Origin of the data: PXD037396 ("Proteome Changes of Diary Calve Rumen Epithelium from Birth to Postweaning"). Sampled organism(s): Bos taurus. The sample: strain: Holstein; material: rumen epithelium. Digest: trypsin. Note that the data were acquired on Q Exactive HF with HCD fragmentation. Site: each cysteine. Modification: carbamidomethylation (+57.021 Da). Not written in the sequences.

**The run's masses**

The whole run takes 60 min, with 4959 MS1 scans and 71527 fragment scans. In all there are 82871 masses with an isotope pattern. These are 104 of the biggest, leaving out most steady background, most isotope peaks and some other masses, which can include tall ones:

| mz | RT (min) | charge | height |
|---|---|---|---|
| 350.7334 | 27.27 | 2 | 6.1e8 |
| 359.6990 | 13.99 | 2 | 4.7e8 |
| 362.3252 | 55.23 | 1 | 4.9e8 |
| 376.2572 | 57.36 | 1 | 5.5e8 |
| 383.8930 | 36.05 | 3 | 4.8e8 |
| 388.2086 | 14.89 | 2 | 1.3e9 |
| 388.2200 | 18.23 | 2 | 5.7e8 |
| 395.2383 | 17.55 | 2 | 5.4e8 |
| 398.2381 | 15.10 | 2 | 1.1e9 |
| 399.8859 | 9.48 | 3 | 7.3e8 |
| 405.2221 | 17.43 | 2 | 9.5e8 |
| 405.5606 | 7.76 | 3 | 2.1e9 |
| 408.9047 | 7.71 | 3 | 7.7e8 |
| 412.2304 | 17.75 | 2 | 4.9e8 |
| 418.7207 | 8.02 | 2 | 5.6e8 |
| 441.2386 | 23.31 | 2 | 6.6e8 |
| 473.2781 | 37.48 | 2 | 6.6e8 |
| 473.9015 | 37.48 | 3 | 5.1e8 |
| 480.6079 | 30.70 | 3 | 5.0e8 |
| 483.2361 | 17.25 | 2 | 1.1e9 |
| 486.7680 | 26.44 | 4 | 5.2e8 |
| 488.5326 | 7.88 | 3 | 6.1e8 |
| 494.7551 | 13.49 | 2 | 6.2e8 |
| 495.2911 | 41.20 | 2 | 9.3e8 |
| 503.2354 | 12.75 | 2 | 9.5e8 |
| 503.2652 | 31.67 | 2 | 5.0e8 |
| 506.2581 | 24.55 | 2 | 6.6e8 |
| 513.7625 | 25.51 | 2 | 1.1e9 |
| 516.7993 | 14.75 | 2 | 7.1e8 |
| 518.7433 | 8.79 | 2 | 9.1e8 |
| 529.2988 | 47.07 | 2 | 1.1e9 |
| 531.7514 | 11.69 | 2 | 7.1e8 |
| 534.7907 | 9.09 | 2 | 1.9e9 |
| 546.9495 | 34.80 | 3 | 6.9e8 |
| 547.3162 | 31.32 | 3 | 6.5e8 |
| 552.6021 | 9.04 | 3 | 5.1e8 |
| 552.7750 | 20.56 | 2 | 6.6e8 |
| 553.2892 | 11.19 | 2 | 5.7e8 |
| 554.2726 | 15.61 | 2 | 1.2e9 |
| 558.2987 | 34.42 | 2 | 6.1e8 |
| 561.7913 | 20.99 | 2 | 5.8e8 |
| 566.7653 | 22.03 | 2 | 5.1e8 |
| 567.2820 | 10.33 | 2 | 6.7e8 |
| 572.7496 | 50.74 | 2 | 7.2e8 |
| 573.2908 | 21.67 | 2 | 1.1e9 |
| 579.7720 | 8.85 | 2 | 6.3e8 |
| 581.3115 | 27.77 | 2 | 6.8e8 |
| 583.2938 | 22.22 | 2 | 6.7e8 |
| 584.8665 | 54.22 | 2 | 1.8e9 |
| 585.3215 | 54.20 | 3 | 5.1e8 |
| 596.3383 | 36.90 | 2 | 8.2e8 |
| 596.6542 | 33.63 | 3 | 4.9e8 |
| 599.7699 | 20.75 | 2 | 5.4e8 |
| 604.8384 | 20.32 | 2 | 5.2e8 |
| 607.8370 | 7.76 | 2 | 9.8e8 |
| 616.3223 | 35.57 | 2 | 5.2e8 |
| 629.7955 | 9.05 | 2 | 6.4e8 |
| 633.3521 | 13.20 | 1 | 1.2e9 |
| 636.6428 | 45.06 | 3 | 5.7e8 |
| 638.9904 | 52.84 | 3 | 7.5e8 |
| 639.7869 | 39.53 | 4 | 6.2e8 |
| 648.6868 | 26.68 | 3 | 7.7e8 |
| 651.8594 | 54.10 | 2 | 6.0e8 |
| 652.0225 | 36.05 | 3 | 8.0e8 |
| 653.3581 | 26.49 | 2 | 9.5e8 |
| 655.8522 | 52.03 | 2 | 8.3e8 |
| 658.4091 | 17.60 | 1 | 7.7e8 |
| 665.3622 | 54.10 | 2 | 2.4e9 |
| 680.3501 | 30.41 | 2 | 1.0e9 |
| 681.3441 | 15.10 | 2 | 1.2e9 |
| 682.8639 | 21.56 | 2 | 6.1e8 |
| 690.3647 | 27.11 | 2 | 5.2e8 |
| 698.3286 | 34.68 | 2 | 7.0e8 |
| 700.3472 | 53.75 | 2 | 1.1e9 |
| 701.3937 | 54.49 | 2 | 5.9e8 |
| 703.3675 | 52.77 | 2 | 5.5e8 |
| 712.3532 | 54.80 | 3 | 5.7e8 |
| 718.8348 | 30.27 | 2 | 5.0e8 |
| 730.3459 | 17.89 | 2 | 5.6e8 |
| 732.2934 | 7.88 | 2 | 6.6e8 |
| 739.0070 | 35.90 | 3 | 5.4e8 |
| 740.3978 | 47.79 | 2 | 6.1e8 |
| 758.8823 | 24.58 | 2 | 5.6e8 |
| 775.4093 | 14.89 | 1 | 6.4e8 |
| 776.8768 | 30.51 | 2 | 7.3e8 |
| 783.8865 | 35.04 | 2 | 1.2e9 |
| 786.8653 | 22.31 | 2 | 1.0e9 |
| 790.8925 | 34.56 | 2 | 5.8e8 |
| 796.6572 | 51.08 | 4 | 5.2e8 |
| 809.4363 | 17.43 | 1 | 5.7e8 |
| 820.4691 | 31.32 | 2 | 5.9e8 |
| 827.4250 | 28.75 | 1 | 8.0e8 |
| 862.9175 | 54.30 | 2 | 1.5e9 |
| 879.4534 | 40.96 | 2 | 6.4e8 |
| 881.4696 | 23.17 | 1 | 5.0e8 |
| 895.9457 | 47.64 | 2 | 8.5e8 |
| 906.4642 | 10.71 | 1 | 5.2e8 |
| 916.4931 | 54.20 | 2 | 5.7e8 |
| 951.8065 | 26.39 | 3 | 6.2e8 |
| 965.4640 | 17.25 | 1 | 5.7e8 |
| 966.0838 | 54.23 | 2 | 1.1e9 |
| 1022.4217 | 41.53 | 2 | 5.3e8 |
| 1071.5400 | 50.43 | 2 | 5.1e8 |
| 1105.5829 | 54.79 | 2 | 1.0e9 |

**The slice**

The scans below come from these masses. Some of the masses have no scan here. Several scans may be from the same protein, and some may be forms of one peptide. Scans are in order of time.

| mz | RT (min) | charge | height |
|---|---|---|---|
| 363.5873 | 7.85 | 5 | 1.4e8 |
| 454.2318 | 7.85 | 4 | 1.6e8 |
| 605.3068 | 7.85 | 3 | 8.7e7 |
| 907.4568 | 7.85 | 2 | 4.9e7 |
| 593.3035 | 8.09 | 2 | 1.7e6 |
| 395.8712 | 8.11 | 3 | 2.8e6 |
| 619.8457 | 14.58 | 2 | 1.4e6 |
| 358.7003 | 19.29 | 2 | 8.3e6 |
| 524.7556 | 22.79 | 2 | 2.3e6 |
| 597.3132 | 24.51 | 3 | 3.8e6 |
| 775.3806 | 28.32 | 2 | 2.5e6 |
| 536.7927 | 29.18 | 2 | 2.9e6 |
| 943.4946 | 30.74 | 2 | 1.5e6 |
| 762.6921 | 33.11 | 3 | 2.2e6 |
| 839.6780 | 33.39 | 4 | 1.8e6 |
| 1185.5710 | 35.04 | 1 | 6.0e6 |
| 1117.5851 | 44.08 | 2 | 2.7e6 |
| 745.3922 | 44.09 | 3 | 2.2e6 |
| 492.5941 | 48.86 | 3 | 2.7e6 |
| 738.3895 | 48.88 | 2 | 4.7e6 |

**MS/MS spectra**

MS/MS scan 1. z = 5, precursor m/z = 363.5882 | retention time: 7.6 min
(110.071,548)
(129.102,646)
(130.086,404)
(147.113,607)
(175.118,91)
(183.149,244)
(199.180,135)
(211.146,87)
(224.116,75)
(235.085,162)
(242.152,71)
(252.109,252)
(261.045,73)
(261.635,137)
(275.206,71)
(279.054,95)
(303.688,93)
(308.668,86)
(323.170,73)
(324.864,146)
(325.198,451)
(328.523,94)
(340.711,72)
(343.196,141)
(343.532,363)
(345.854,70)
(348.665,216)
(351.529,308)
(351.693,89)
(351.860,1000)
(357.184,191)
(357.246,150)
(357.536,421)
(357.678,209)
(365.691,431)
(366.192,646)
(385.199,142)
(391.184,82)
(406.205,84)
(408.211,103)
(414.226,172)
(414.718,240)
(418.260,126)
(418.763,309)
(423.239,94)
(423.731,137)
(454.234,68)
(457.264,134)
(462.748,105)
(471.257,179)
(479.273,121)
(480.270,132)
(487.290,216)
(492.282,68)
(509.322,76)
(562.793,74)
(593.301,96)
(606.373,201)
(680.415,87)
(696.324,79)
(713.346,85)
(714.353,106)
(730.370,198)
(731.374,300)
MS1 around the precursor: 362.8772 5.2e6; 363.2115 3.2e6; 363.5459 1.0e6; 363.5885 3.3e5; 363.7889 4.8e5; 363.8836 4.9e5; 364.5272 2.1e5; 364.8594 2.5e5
Ions assigned:
y1: 147.11
y2: 275.21
y10 2+: 562.79
b3: 385.20
b4 2+: 261.64
b5: 593.30
y1-H2O: 129.10
y1-NH3: 130.09
y7-H2O 2+: 408.21
p 4+: 454.23
H immonium: 110.07
Ranked matches:
1) RPMHAPPGHDQDSLKK | fairly high, 90%
From: Golgi-associated PDZ and coiled-coil motif-containing protein (GOPC, A0AAA9SHT3)

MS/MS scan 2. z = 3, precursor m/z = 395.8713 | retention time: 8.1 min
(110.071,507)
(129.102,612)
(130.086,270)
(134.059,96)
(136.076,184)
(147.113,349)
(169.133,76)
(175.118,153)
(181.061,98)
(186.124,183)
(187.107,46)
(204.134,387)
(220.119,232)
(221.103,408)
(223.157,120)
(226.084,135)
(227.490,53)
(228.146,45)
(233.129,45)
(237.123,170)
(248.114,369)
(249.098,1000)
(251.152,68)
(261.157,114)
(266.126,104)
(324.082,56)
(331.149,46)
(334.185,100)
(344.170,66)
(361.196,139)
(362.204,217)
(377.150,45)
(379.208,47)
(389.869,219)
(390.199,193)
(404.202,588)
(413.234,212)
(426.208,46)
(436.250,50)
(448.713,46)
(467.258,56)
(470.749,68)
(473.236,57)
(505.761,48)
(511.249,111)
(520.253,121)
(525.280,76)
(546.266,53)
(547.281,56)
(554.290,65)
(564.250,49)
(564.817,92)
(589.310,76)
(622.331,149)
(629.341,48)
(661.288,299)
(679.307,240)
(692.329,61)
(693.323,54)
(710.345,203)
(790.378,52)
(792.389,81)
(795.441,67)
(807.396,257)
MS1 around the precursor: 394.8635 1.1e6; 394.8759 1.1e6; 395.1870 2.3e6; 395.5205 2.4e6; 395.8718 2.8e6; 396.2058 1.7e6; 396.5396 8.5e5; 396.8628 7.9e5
Ions assigned:
y1: 147.11
y4: 547.28
y5: 710.35
y6: 807.40
y6 2+: 404.20
b2: 266.13
b3: 379.21
b8 2+: 520.25
y1-H2O: 129.10
y1-NH3: 130.09
y5-H2O: 692.33
y5-NH3: 693.32
y6-NH3: 790.38
b2-H2O: 248.11
b2-NH3: 249.10
b3-H2O: 361.20
b8-H2O 2+: 511.25
p-H2O 3+: 389.87
p-NH3 3+: 390.20
internal HI-CO: 223.16
internal HI: 251.15
internal PYRE: 546.27
H immonium: 110.07
Y immonium: 136.08
Ranked matches:
1) QHIPYREDK | high, 99%
From: Casein kinase I isoform alpha (CSNK1A1, P67827)

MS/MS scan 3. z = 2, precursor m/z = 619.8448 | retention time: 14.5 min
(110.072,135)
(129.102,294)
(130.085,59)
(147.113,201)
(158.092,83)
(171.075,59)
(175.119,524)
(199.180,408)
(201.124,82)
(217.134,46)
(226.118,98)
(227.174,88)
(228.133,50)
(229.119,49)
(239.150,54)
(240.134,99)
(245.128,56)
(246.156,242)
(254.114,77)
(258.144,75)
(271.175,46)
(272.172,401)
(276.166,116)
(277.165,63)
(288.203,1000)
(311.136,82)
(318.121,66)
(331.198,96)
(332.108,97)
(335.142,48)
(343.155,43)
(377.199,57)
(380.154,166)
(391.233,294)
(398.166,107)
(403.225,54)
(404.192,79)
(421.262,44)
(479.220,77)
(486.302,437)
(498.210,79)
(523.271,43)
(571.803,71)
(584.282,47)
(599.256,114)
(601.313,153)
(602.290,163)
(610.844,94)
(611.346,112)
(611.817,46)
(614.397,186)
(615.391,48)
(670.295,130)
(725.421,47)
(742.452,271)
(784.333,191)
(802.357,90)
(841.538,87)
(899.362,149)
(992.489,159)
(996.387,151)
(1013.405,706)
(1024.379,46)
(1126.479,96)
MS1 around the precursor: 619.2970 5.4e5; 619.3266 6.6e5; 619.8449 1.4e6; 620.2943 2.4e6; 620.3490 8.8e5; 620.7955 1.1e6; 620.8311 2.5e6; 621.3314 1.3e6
Ions assigned:
y1: 175.12
y2: 276.17
y4: 486.30
y5: 614.40
y6: 742.45
y7: 841.54
y7 2+: 421.26
b3: 254.11
b4: 311.14
b5: 398.17
b8 2+: 377.20
y1-NH3: 158.09
y6-NH3: 725.42
b5-H2O: 380.15
b6-H2O: 479.22
a3: 226.12
p-H2O 2+: 610.84
p-H2O 2+ isotope: 611.35
Ranked matches:
1) (pyro)-QAAGSVQKPLTR | high, 99%
From: Nucleolar and coiled-body phosphoprotein 1 (NOLC1, A0A3Q1MIW9)
Apparently also in the isolation window: IINDNATYCR, charge 2, m/z 620.29; its peaks: b2 227.17, y3 498.21, y4 599.26, y5 670.30, y7 899.36, y8 1013.41

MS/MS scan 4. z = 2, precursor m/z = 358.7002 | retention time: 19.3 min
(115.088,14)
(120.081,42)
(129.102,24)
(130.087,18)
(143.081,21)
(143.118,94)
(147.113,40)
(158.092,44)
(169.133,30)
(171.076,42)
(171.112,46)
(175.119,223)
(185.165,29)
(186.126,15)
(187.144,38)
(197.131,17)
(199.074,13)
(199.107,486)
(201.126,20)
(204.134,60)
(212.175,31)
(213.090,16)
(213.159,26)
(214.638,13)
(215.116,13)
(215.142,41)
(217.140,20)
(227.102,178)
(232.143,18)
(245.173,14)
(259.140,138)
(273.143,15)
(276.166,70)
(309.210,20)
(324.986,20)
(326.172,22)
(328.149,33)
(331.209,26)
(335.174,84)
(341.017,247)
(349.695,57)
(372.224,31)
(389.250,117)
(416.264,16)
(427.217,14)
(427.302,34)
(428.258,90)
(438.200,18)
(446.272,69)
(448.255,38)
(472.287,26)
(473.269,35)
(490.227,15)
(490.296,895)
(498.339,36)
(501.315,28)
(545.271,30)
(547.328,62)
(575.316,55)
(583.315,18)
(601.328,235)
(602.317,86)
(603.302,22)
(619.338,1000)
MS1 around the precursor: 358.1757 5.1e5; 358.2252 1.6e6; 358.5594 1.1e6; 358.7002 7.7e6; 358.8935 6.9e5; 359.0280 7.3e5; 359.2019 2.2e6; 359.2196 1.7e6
Ions assigned: -
Ranked matches: no reliable match

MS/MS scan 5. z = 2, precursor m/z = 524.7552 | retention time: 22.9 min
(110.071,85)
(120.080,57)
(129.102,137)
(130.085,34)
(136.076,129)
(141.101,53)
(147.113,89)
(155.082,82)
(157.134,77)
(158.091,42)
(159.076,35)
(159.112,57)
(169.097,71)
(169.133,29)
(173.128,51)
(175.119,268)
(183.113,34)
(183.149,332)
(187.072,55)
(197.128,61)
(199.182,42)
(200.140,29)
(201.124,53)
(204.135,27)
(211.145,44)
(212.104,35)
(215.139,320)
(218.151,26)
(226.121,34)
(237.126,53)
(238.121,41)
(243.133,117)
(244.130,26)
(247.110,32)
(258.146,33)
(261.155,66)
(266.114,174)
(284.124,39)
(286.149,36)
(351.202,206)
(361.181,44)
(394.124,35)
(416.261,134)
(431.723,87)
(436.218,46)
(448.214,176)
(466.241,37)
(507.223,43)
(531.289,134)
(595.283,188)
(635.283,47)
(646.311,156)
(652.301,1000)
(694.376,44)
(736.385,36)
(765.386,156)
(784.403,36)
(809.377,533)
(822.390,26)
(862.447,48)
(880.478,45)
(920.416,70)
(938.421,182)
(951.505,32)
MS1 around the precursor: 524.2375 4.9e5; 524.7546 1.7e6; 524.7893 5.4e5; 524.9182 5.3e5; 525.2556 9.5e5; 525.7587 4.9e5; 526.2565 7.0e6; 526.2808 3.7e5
Ions assigned:
y1: 175.12
y3: 361.18
y4: 448.21
y5: 595.28
y6: 652.30
y7: 765.39
y8: 862.45
y8 2+: 431.72
b2: 187.07
b3: 284.12
y1-NH3: 158.09
y2-H2O: 286.15
y6-NH3: 635.28
b3-H2O: 266.11
b5-H2O: 436.22
a2: 159.08
F immonium: 120.08
Ranked matches:
1) EGPIGFSGER | high, 99%
From: Collagen alpha-1(VII) chain (COL7A1, A0AAA9TK71)

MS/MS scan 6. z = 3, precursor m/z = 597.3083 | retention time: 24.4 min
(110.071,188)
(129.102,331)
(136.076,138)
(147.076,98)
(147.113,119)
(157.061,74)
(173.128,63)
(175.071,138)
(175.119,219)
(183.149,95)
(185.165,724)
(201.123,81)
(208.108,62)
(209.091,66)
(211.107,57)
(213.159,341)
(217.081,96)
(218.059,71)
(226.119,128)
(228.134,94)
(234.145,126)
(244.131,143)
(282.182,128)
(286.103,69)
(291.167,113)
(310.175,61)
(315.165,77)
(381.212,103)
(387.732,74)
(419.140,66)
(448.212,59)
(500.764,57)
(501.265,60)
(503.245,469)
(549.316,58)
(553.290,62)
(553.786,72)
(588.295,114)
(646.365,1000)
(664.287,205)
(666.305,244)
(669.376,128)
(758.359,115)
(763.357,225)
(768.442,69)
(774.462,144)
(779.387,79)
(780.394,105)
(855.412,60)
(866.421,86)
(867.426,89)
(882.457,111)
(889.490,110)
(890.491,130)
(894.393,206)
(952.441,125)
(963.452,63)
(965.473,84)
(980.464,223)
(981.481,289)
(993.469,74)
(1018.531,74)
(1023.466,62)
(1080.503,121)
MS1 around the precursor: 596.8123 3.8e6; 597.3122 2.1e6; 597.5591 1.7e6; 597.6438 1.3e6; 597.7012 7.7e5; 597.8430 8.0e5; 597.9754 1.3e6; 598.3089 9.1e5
Ions assigned:
y1: 175.12
y19 2+: 866.42
b9: 780.39
Ranked matches:
1) GPPGESVVGAPGAPGTPGER with an M+1 precursor | very low, 35%
2) GCKREATVTTGGVTHSK with an M+1 precursor | very low, 5%
From: Collagen alpha-1(VII) chain (COL7A1, A0AAA9TK71), if the peptide is right

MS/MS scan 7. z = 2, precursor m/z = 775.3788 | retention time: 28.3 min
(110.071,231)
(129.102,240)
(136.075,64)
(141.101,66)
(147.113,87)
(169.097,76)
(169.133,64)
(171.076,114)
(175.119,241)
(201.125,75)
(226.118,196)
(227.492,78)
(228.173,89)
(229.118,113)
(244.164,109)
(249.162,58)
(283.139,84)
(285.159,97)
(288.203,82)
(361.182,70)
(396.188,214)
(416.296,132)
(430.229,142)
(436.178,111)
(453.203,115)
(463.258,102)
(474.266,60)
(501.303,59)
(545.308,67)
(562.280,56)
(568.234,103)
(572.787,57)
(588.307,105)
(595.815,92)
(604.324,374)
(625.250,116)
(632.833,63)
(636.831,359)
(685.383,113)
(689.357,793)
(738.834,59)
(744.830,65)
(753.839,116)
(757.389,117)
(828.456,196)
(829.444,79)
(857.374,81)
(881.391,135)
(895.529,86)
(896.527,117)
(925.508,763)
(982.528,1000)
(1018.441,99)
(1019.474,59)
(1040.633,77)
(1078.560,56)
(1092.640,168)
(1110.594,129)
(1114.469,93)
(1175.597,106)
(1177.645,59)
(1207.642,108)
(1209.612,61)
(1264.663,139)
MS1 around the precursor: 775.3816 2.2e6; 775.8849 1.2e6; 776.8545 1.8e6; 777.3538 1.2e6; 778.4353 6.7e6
Ions assigned:
y1: 175.12
y3: 361.18
y4: 474.27
y5: 545.31
y8: 828.46
y9: 925.51
y9 2+: 463.26
y10: 982.53
y11: 1110.59
y12: 1207.64
y12 2+: 604.32
y13: 1264.66
y13 2+: 632.83
y14 2+: 689.36
b6: 568.23
b7: 625.25
y12-NH3 2+: 595.82
internal P(ox)G: 171.08
internal PQ: 226.12
internal GPQ: 283.14
internal P(ox)GPQ: 396.19
Ranked matches:
1) GDP(ox)GPQGPP(ox)GLALGER | medium, 75%
From: Collagen alpha-1(VII) chain (COL7A1, A0AAA9TK71), if the peptide is right

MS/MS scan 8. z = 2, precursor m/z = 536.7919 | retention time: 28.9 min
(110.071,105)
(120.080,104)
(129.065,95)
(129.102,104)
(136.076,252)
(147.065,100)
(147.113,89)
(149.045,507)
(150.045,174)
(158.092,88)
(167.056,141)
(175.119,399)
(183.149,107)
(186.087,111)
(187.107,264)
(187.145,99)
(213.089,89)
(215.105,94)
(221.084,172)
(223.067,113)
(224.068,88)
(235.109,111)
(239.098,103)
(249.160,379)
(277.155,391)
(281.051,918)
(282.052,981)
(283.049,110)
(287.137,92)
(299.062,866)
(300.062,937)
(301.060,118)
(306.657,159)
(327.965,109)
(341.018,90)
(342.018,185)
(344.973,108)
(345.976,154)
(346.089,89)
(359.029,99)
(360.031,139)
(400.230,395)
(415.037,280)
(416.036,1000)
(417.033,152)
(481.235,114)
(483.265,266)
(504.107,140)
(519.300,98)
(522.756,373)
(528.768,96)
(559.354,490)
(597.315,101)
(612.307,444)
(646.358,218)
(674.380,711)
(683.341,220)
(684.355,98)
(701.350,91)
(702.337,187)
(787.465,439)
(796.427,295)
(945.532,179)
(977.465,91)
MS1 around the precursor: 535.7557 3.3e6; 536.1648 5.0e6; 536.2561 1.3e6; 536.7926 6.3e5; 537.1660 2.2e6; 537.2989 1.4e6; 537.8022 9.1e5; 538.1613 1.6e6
Ions assigned:
y1: 175.12
y4: 400.23
y6: 612.31
y6 2+: 306.66
y7: 683.34
y8: 796.43
b2: 277.16
y1-NH3: 158.09
a2: 249.16
Y immonium: 136.08
Ranked matches:
1) YLLAPDAPGR | high, 99%
From: Collagen alpha-1(VII) chain (COL7A1, A0AAA9TK71)

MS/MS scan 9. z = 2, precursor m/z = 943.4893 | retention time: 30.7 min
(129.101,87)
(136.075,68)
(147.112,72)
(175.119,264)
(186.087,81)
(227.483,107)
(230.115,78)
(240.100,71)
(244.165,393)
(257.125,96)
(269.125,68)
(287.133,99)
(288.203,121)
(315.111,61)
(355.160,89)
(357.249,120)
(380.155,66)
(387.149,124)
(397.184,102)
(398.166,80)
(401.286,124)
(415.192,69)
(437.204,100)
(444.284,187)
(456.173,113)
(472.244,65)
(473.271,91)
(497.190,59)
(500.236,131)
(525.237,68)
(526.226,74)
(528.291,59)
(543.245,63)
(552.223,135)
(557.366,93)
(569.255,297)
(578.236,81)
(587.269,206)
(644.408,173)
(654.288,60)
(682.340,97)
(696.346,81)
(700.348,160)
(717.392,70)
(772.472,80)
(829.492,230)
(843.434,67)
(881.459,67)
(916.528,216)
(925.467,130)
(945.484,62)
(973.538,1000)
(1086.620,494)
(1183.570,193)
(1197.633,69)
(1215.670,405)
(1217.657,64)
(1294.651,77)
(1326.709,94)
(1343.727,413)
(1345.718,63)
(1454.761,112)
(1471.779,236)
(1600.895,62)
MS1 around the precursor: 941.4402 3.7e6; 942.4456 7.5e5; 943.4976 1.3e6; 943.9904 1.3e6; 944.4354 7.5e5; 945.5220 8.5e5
Ions assigned:
y1: 175.12
y2: 288.20
y3: 401.29
y6: 644.41
y7: 772.47
y8: 829.49
y9: 916.53
y10: 973.54
y11: 1086.62
y12: 1215.67
y13: 1343.73
y14: 1471.78
b3: 186.09
b4: 287.13
b5: 415.19
b6: 543.25
y13-NH3: 1326.71
y14-NH3: 1454.76
b4-H2O: 269.13
b5-H2O: 397.18
b5-NH3: 398.17
b6-H2O: 525.24
b6-NH3: 526.23
b7-NH3: 654.29
internal TQ: 230.12
internal QQ: 257.13
Ranked matches:
1) GGATQQQELGSGQGSVLLR | high, 99%
From: Collagen alpha-1(VII) chain (COL7A1, A0AAA9TK71)

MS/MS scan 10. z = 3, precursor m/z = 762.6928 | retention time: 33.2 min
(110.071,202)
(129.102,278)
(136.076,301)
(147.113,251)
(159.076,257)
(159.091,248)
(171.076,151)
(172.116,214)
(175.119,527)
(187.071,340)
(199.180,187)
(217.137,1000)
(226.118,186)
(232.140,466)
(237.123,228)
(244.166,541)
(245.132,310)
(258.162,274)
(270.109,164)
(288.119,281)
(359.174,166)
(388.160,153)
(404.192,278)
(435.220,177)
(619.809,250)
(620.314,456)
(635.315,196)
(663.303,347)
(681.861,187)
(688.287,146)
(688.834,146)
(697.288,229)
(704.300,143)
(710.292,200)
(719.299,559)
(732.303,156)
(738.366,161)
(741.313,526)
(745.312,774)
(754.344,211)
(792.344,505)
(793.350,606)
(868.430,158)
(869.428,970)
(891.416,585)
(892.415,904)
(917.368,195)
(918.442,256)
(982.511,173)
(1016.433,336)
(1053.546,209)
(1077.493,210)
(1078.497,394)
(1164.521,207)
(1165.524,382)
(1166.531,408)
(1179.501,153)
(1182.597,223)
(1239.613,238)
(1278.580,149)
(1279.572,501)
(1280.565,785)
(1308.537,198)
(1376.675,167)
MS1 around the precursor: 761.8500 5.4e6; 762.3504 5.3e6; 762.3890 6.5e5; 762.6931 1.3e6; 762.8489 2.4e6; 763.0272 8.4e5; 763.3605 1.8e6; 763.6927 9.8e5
Ions assigned:
y1: 175.12
y5: 635.32
y7: 869.43
y7 2+: 435.22
y8: 982.51
y9: 1053.55
y10: 1182.60
y12: 1376.68
y12 2+: 688.83
y13 2+: 738.37
y16 2+: 918.44
b2: 187.07
b3: 288.12
b3-H2O: 270.11
a2: 159.08
internal CVV: 359.17
H immonium: 110.07
Y immonium: 136.08
Ranked matches:
1) GETYTCVVGHEALPHMVTER | high, 98%
From: Ig mu chain C region (A0A3Q1M032)

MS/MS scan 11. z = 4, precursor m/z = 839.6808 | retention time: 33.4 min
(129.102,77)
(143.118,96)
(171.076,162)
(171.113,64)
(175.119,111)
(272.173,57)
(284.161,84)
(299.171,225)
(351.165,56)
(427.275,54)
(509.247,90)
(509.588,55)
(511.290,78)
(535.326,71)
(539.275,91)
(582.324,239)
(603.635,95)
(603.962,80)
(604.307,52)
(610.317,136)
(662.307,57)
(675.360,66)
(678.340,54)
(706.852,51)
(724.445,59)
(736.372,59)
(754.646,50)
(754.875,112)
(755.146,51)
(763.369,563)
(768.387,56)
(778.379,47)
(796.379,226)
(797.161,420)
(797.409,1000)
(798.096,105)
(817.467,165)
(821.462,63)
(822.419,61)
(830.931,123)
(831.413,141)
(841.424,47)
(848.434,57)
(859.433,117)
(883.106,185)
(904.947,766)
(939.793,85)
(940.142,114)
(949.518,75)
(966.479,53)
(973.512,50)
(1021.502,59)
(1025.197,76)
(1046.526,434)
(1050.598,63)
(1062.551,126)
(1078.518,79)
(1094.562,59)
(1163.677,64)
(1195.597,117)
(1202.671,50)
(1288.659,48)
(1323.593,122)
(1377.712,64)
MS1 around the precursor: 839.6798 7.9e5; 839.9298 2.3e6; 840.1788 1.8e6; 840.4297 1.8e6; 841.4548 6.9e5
Ions assigned:
y1: 175.12
y14 2+: 678.34
y15 2+: 706.85
y16 2+: 763.37
y16 3+: 509.25
y18 2+: 848.43
y19 2+: 904.95
y19 3+: 603.64
y22 2+: 1046.53
y25 2+: 1195.60
y25 3+: 797.41
y27 2+: 1288.66
y28 3+: 883.11
y30 3+: 939.79
y34 3+: 1062.55
b2: 171.11
b3: 284.16
b6: 539.28
b11: 966.48
b15: 1377.71
b18 2+: 830.93
b19 2+: 859.43
b18-NH3 2+: 822.42
a2: 143.12
a6: 511.29
internal P(ox)G: 171.08
internal P(ox)GK: 299.17
internal P(ox)GKP(ox)GI: 582.32
Ranked matches:
1) GLP(ox)GPTGLAGEP(ox)GKP(ox)GIP(ox)GLP(ox)GPAGSVGEAGRP(ox)GER | very low, 35%
From: Collagen alpha-1(VII) chain (COL7A1, A0AAA9TK71), if the peptide is right

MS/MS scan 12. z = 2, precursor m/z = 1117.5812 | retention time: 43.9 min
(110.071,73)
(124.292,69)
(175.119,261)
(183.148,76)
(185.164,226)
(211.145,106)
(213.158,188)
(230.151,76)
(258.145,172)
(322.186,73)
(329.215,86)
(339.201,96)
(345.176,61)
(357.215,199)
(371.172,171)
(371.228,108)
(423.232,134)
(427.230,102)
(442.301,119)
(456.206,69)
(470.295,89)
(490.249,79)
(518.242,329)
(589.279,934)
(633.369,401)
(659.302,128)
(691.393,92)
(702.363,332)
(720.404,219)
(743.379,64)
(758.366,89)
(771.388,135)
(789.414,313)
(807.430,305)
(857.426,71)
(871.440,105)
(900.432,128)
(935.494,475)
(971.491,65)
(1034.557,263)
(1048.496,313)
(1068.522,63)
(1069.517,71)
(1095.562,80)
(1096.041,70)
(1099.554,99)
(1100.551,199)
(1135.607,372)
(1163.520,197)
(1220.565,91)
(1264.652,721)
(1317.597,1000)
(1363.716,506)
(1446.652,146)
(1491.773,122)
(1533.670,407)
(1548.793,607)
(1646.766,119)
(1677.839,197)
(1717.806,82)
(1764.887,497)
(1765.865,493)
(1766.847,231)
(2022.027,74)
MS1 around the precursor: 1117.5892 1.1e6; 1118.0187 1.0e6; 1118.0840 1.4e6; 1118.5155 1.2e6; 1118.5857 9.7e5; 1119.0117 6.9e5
Ions assigned:
y1: 175.12
y2: 322.19
y3: 423.23
y5: 633.37
y6: 720.40
y7: 807.43
y8: 935.49
y9: 1034.56
y10: 1135.61
y11: 1264.65
y12: 1363.72
y13: 1491.77
y14: 1548.79
y15: 1677.84
y16: 1764.89
y19: 2022.03
b2: 213.16
b4: 357.22
b5: 470.30
b8: 743.38
b9: 871.44
b11: 1099.55
y7-H2O: 789.41
b4-H2O: 339.20
a2: 185.16
a4: 329.22
a5: 442.30
internal PI-CO: 183.15
internal PI: 211.15
internal SGI: 258.15
internal SGIS: 345.18
Ranked matches:
1) IVSGISEGQVETVQSSPITFR | high, 99%
From: Ig mu chain C region (A0A3Q1M032)

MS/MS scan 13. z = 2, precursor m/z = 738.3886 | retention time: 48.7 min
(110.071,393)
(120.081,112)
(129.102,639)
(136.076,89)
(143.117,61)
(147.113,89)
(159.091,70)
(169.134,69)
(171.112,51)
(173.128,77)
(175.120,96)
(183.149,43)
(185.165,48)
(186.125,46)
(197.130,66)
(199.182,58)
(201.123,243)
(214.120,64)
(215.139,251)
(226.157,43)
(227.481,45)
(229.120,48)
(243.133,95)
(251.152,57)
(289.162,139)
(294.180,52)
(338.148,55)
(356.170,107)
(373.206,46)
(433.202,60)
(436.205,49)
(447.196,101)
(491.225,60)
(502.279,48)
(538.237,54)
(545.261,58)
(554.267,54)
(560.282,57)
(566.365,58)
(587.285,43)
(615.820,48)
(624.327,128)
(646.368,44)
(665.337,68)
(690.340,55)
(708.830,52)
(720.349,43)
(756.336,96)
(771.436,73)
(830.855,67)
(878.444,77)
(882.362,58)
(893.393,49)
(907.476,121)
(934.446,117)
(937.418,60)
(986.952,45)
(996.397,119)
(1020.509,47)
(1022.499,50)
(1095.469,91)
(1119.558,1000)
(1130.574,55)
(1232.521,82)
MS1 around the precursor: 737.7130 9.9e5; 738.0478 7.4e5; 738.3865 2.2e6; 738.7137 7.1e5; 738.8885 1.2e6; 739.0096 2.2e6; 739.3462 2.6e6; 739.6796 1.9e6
Ions assigned:
y1: 175.12
y6: 646.37
y8: 907.48
y9: 1022.50
y10: 1119.56
y10 2+: 560.28
y11 2+: 624.33
b2: 229.12
y11-NH3 2+: 615.82
b6-H2O: 665.34
a2: 201.12
internal PDNFL: 587.29
F immonium: 120.08
Ranked matches:
1) DIKPDNFLMGIGR | high, 98%
From: Casein kinase I isoform alpha (CSNK1A1, P67827)
Apparently also in the isolation window: EIVNVGHSFHVNFEDSDNR, charge 3, m/z 739.01; its peaks: b2 243.13, y2 289.16, y7 882.36, y8 996.40, y9 1095.47, y10 1232.52

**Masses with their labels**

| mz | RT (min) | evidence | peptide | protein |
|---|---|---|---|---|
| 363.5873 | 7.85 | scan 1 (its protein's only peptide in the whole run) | RPMHAPPGHDQDSLKK | GOPC (rests on one peptide) |
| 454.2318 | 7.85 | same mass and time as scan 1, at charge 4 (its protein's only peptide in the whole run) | RPMHAPPGHDQDSLKK | GOPC (rests on one peptide) |
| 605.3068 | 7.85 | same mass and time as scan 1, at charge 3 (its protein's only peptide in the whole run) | RPMHAPPGHDQDSLKK | GOPC (rests on one peptide) |
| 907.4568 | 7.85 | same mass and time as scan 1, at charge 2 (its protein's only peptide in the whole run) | RPMHAPPGHDQDSLKK | GOPC (rests on one peptide) |
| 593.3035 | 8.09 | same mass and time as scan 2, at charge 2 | QHIPYREDK | CSNK1A1 |
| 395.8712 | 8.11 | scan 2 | QHIPYREDK | CSNK1A1 |
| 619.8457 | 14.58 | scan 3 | (pyro)-QAAGSVQKPLTR | NOLC1 |
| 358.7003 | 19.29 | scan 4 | unknown | - |
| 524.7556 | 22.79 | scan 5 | EGPIGFSGER | COL7A1 |
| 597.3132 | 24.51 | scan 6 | GPPGESVVGAPGAPGTPGER with an M+1 precursor (only a guess) | COL7A1, if the peptide is right |
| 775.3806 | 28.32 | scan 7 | GDP(ox)GPQGPP(ox)GLALGER (uncertain) | COL7A1, if the peptide is right |
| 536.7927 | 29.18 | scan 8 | YLLAPDAPGR | COL7A1 |
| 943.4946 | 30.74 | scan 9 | GGATQQQELGSGQGSVLLR | COL7A1 |
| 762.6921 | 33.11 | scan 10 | GETYTCVVGHEALPHMVTER | Ig mu chain C region (A0A3Q1M032) |
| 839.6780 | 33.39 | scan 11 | GLP(ox)GPTGLAGEP(ox)GKP(ox)GIP(ox)GLP(ox)GPAGSVGEAGRP(ox)GER (only a guess) | COL7A1, if the peptide is right |
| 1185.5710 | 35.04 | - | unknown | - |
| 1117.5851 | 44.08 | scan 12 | IVSGISEGQVETVQSSPITFR | Ig mu chain C region (A0A3Q1M032) |
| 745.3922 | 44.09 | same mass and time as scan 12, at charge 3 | IVSGISEGQVETVQSSPITFR | Ig mu chain C region (A0A3Q1M032) |
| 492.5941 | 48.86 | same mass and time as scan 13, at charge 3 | DIKPDNFLMGIGR | CSNK1A1 |
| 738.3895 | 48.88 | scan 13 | DIKPDNFLMGIGR | CSNK1A1 |

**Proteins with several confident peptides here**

- Scans 2 and 13: 2 peptides of Casein kinase I isoform alpha (CSNK1A1, P67827). These scans cover residues 136-148 and 171-179 of its 325 residues.
- Scans 5, 8 and 9: 3 peptides of Collagen alpha-1(VII) chain (COL7A1, A0AAA9TK71). These scans cover residues 364-382, 1141-1150 and 1983-1992 of its 2930 residues. Scans 6, 7 and 11 may belong here too.
- Scans 10 and 12: 2 peptides of Ig mu chain C region (A0A3Q1M032). These scans cover residues 208-228 and 458-477 of its 503 residues.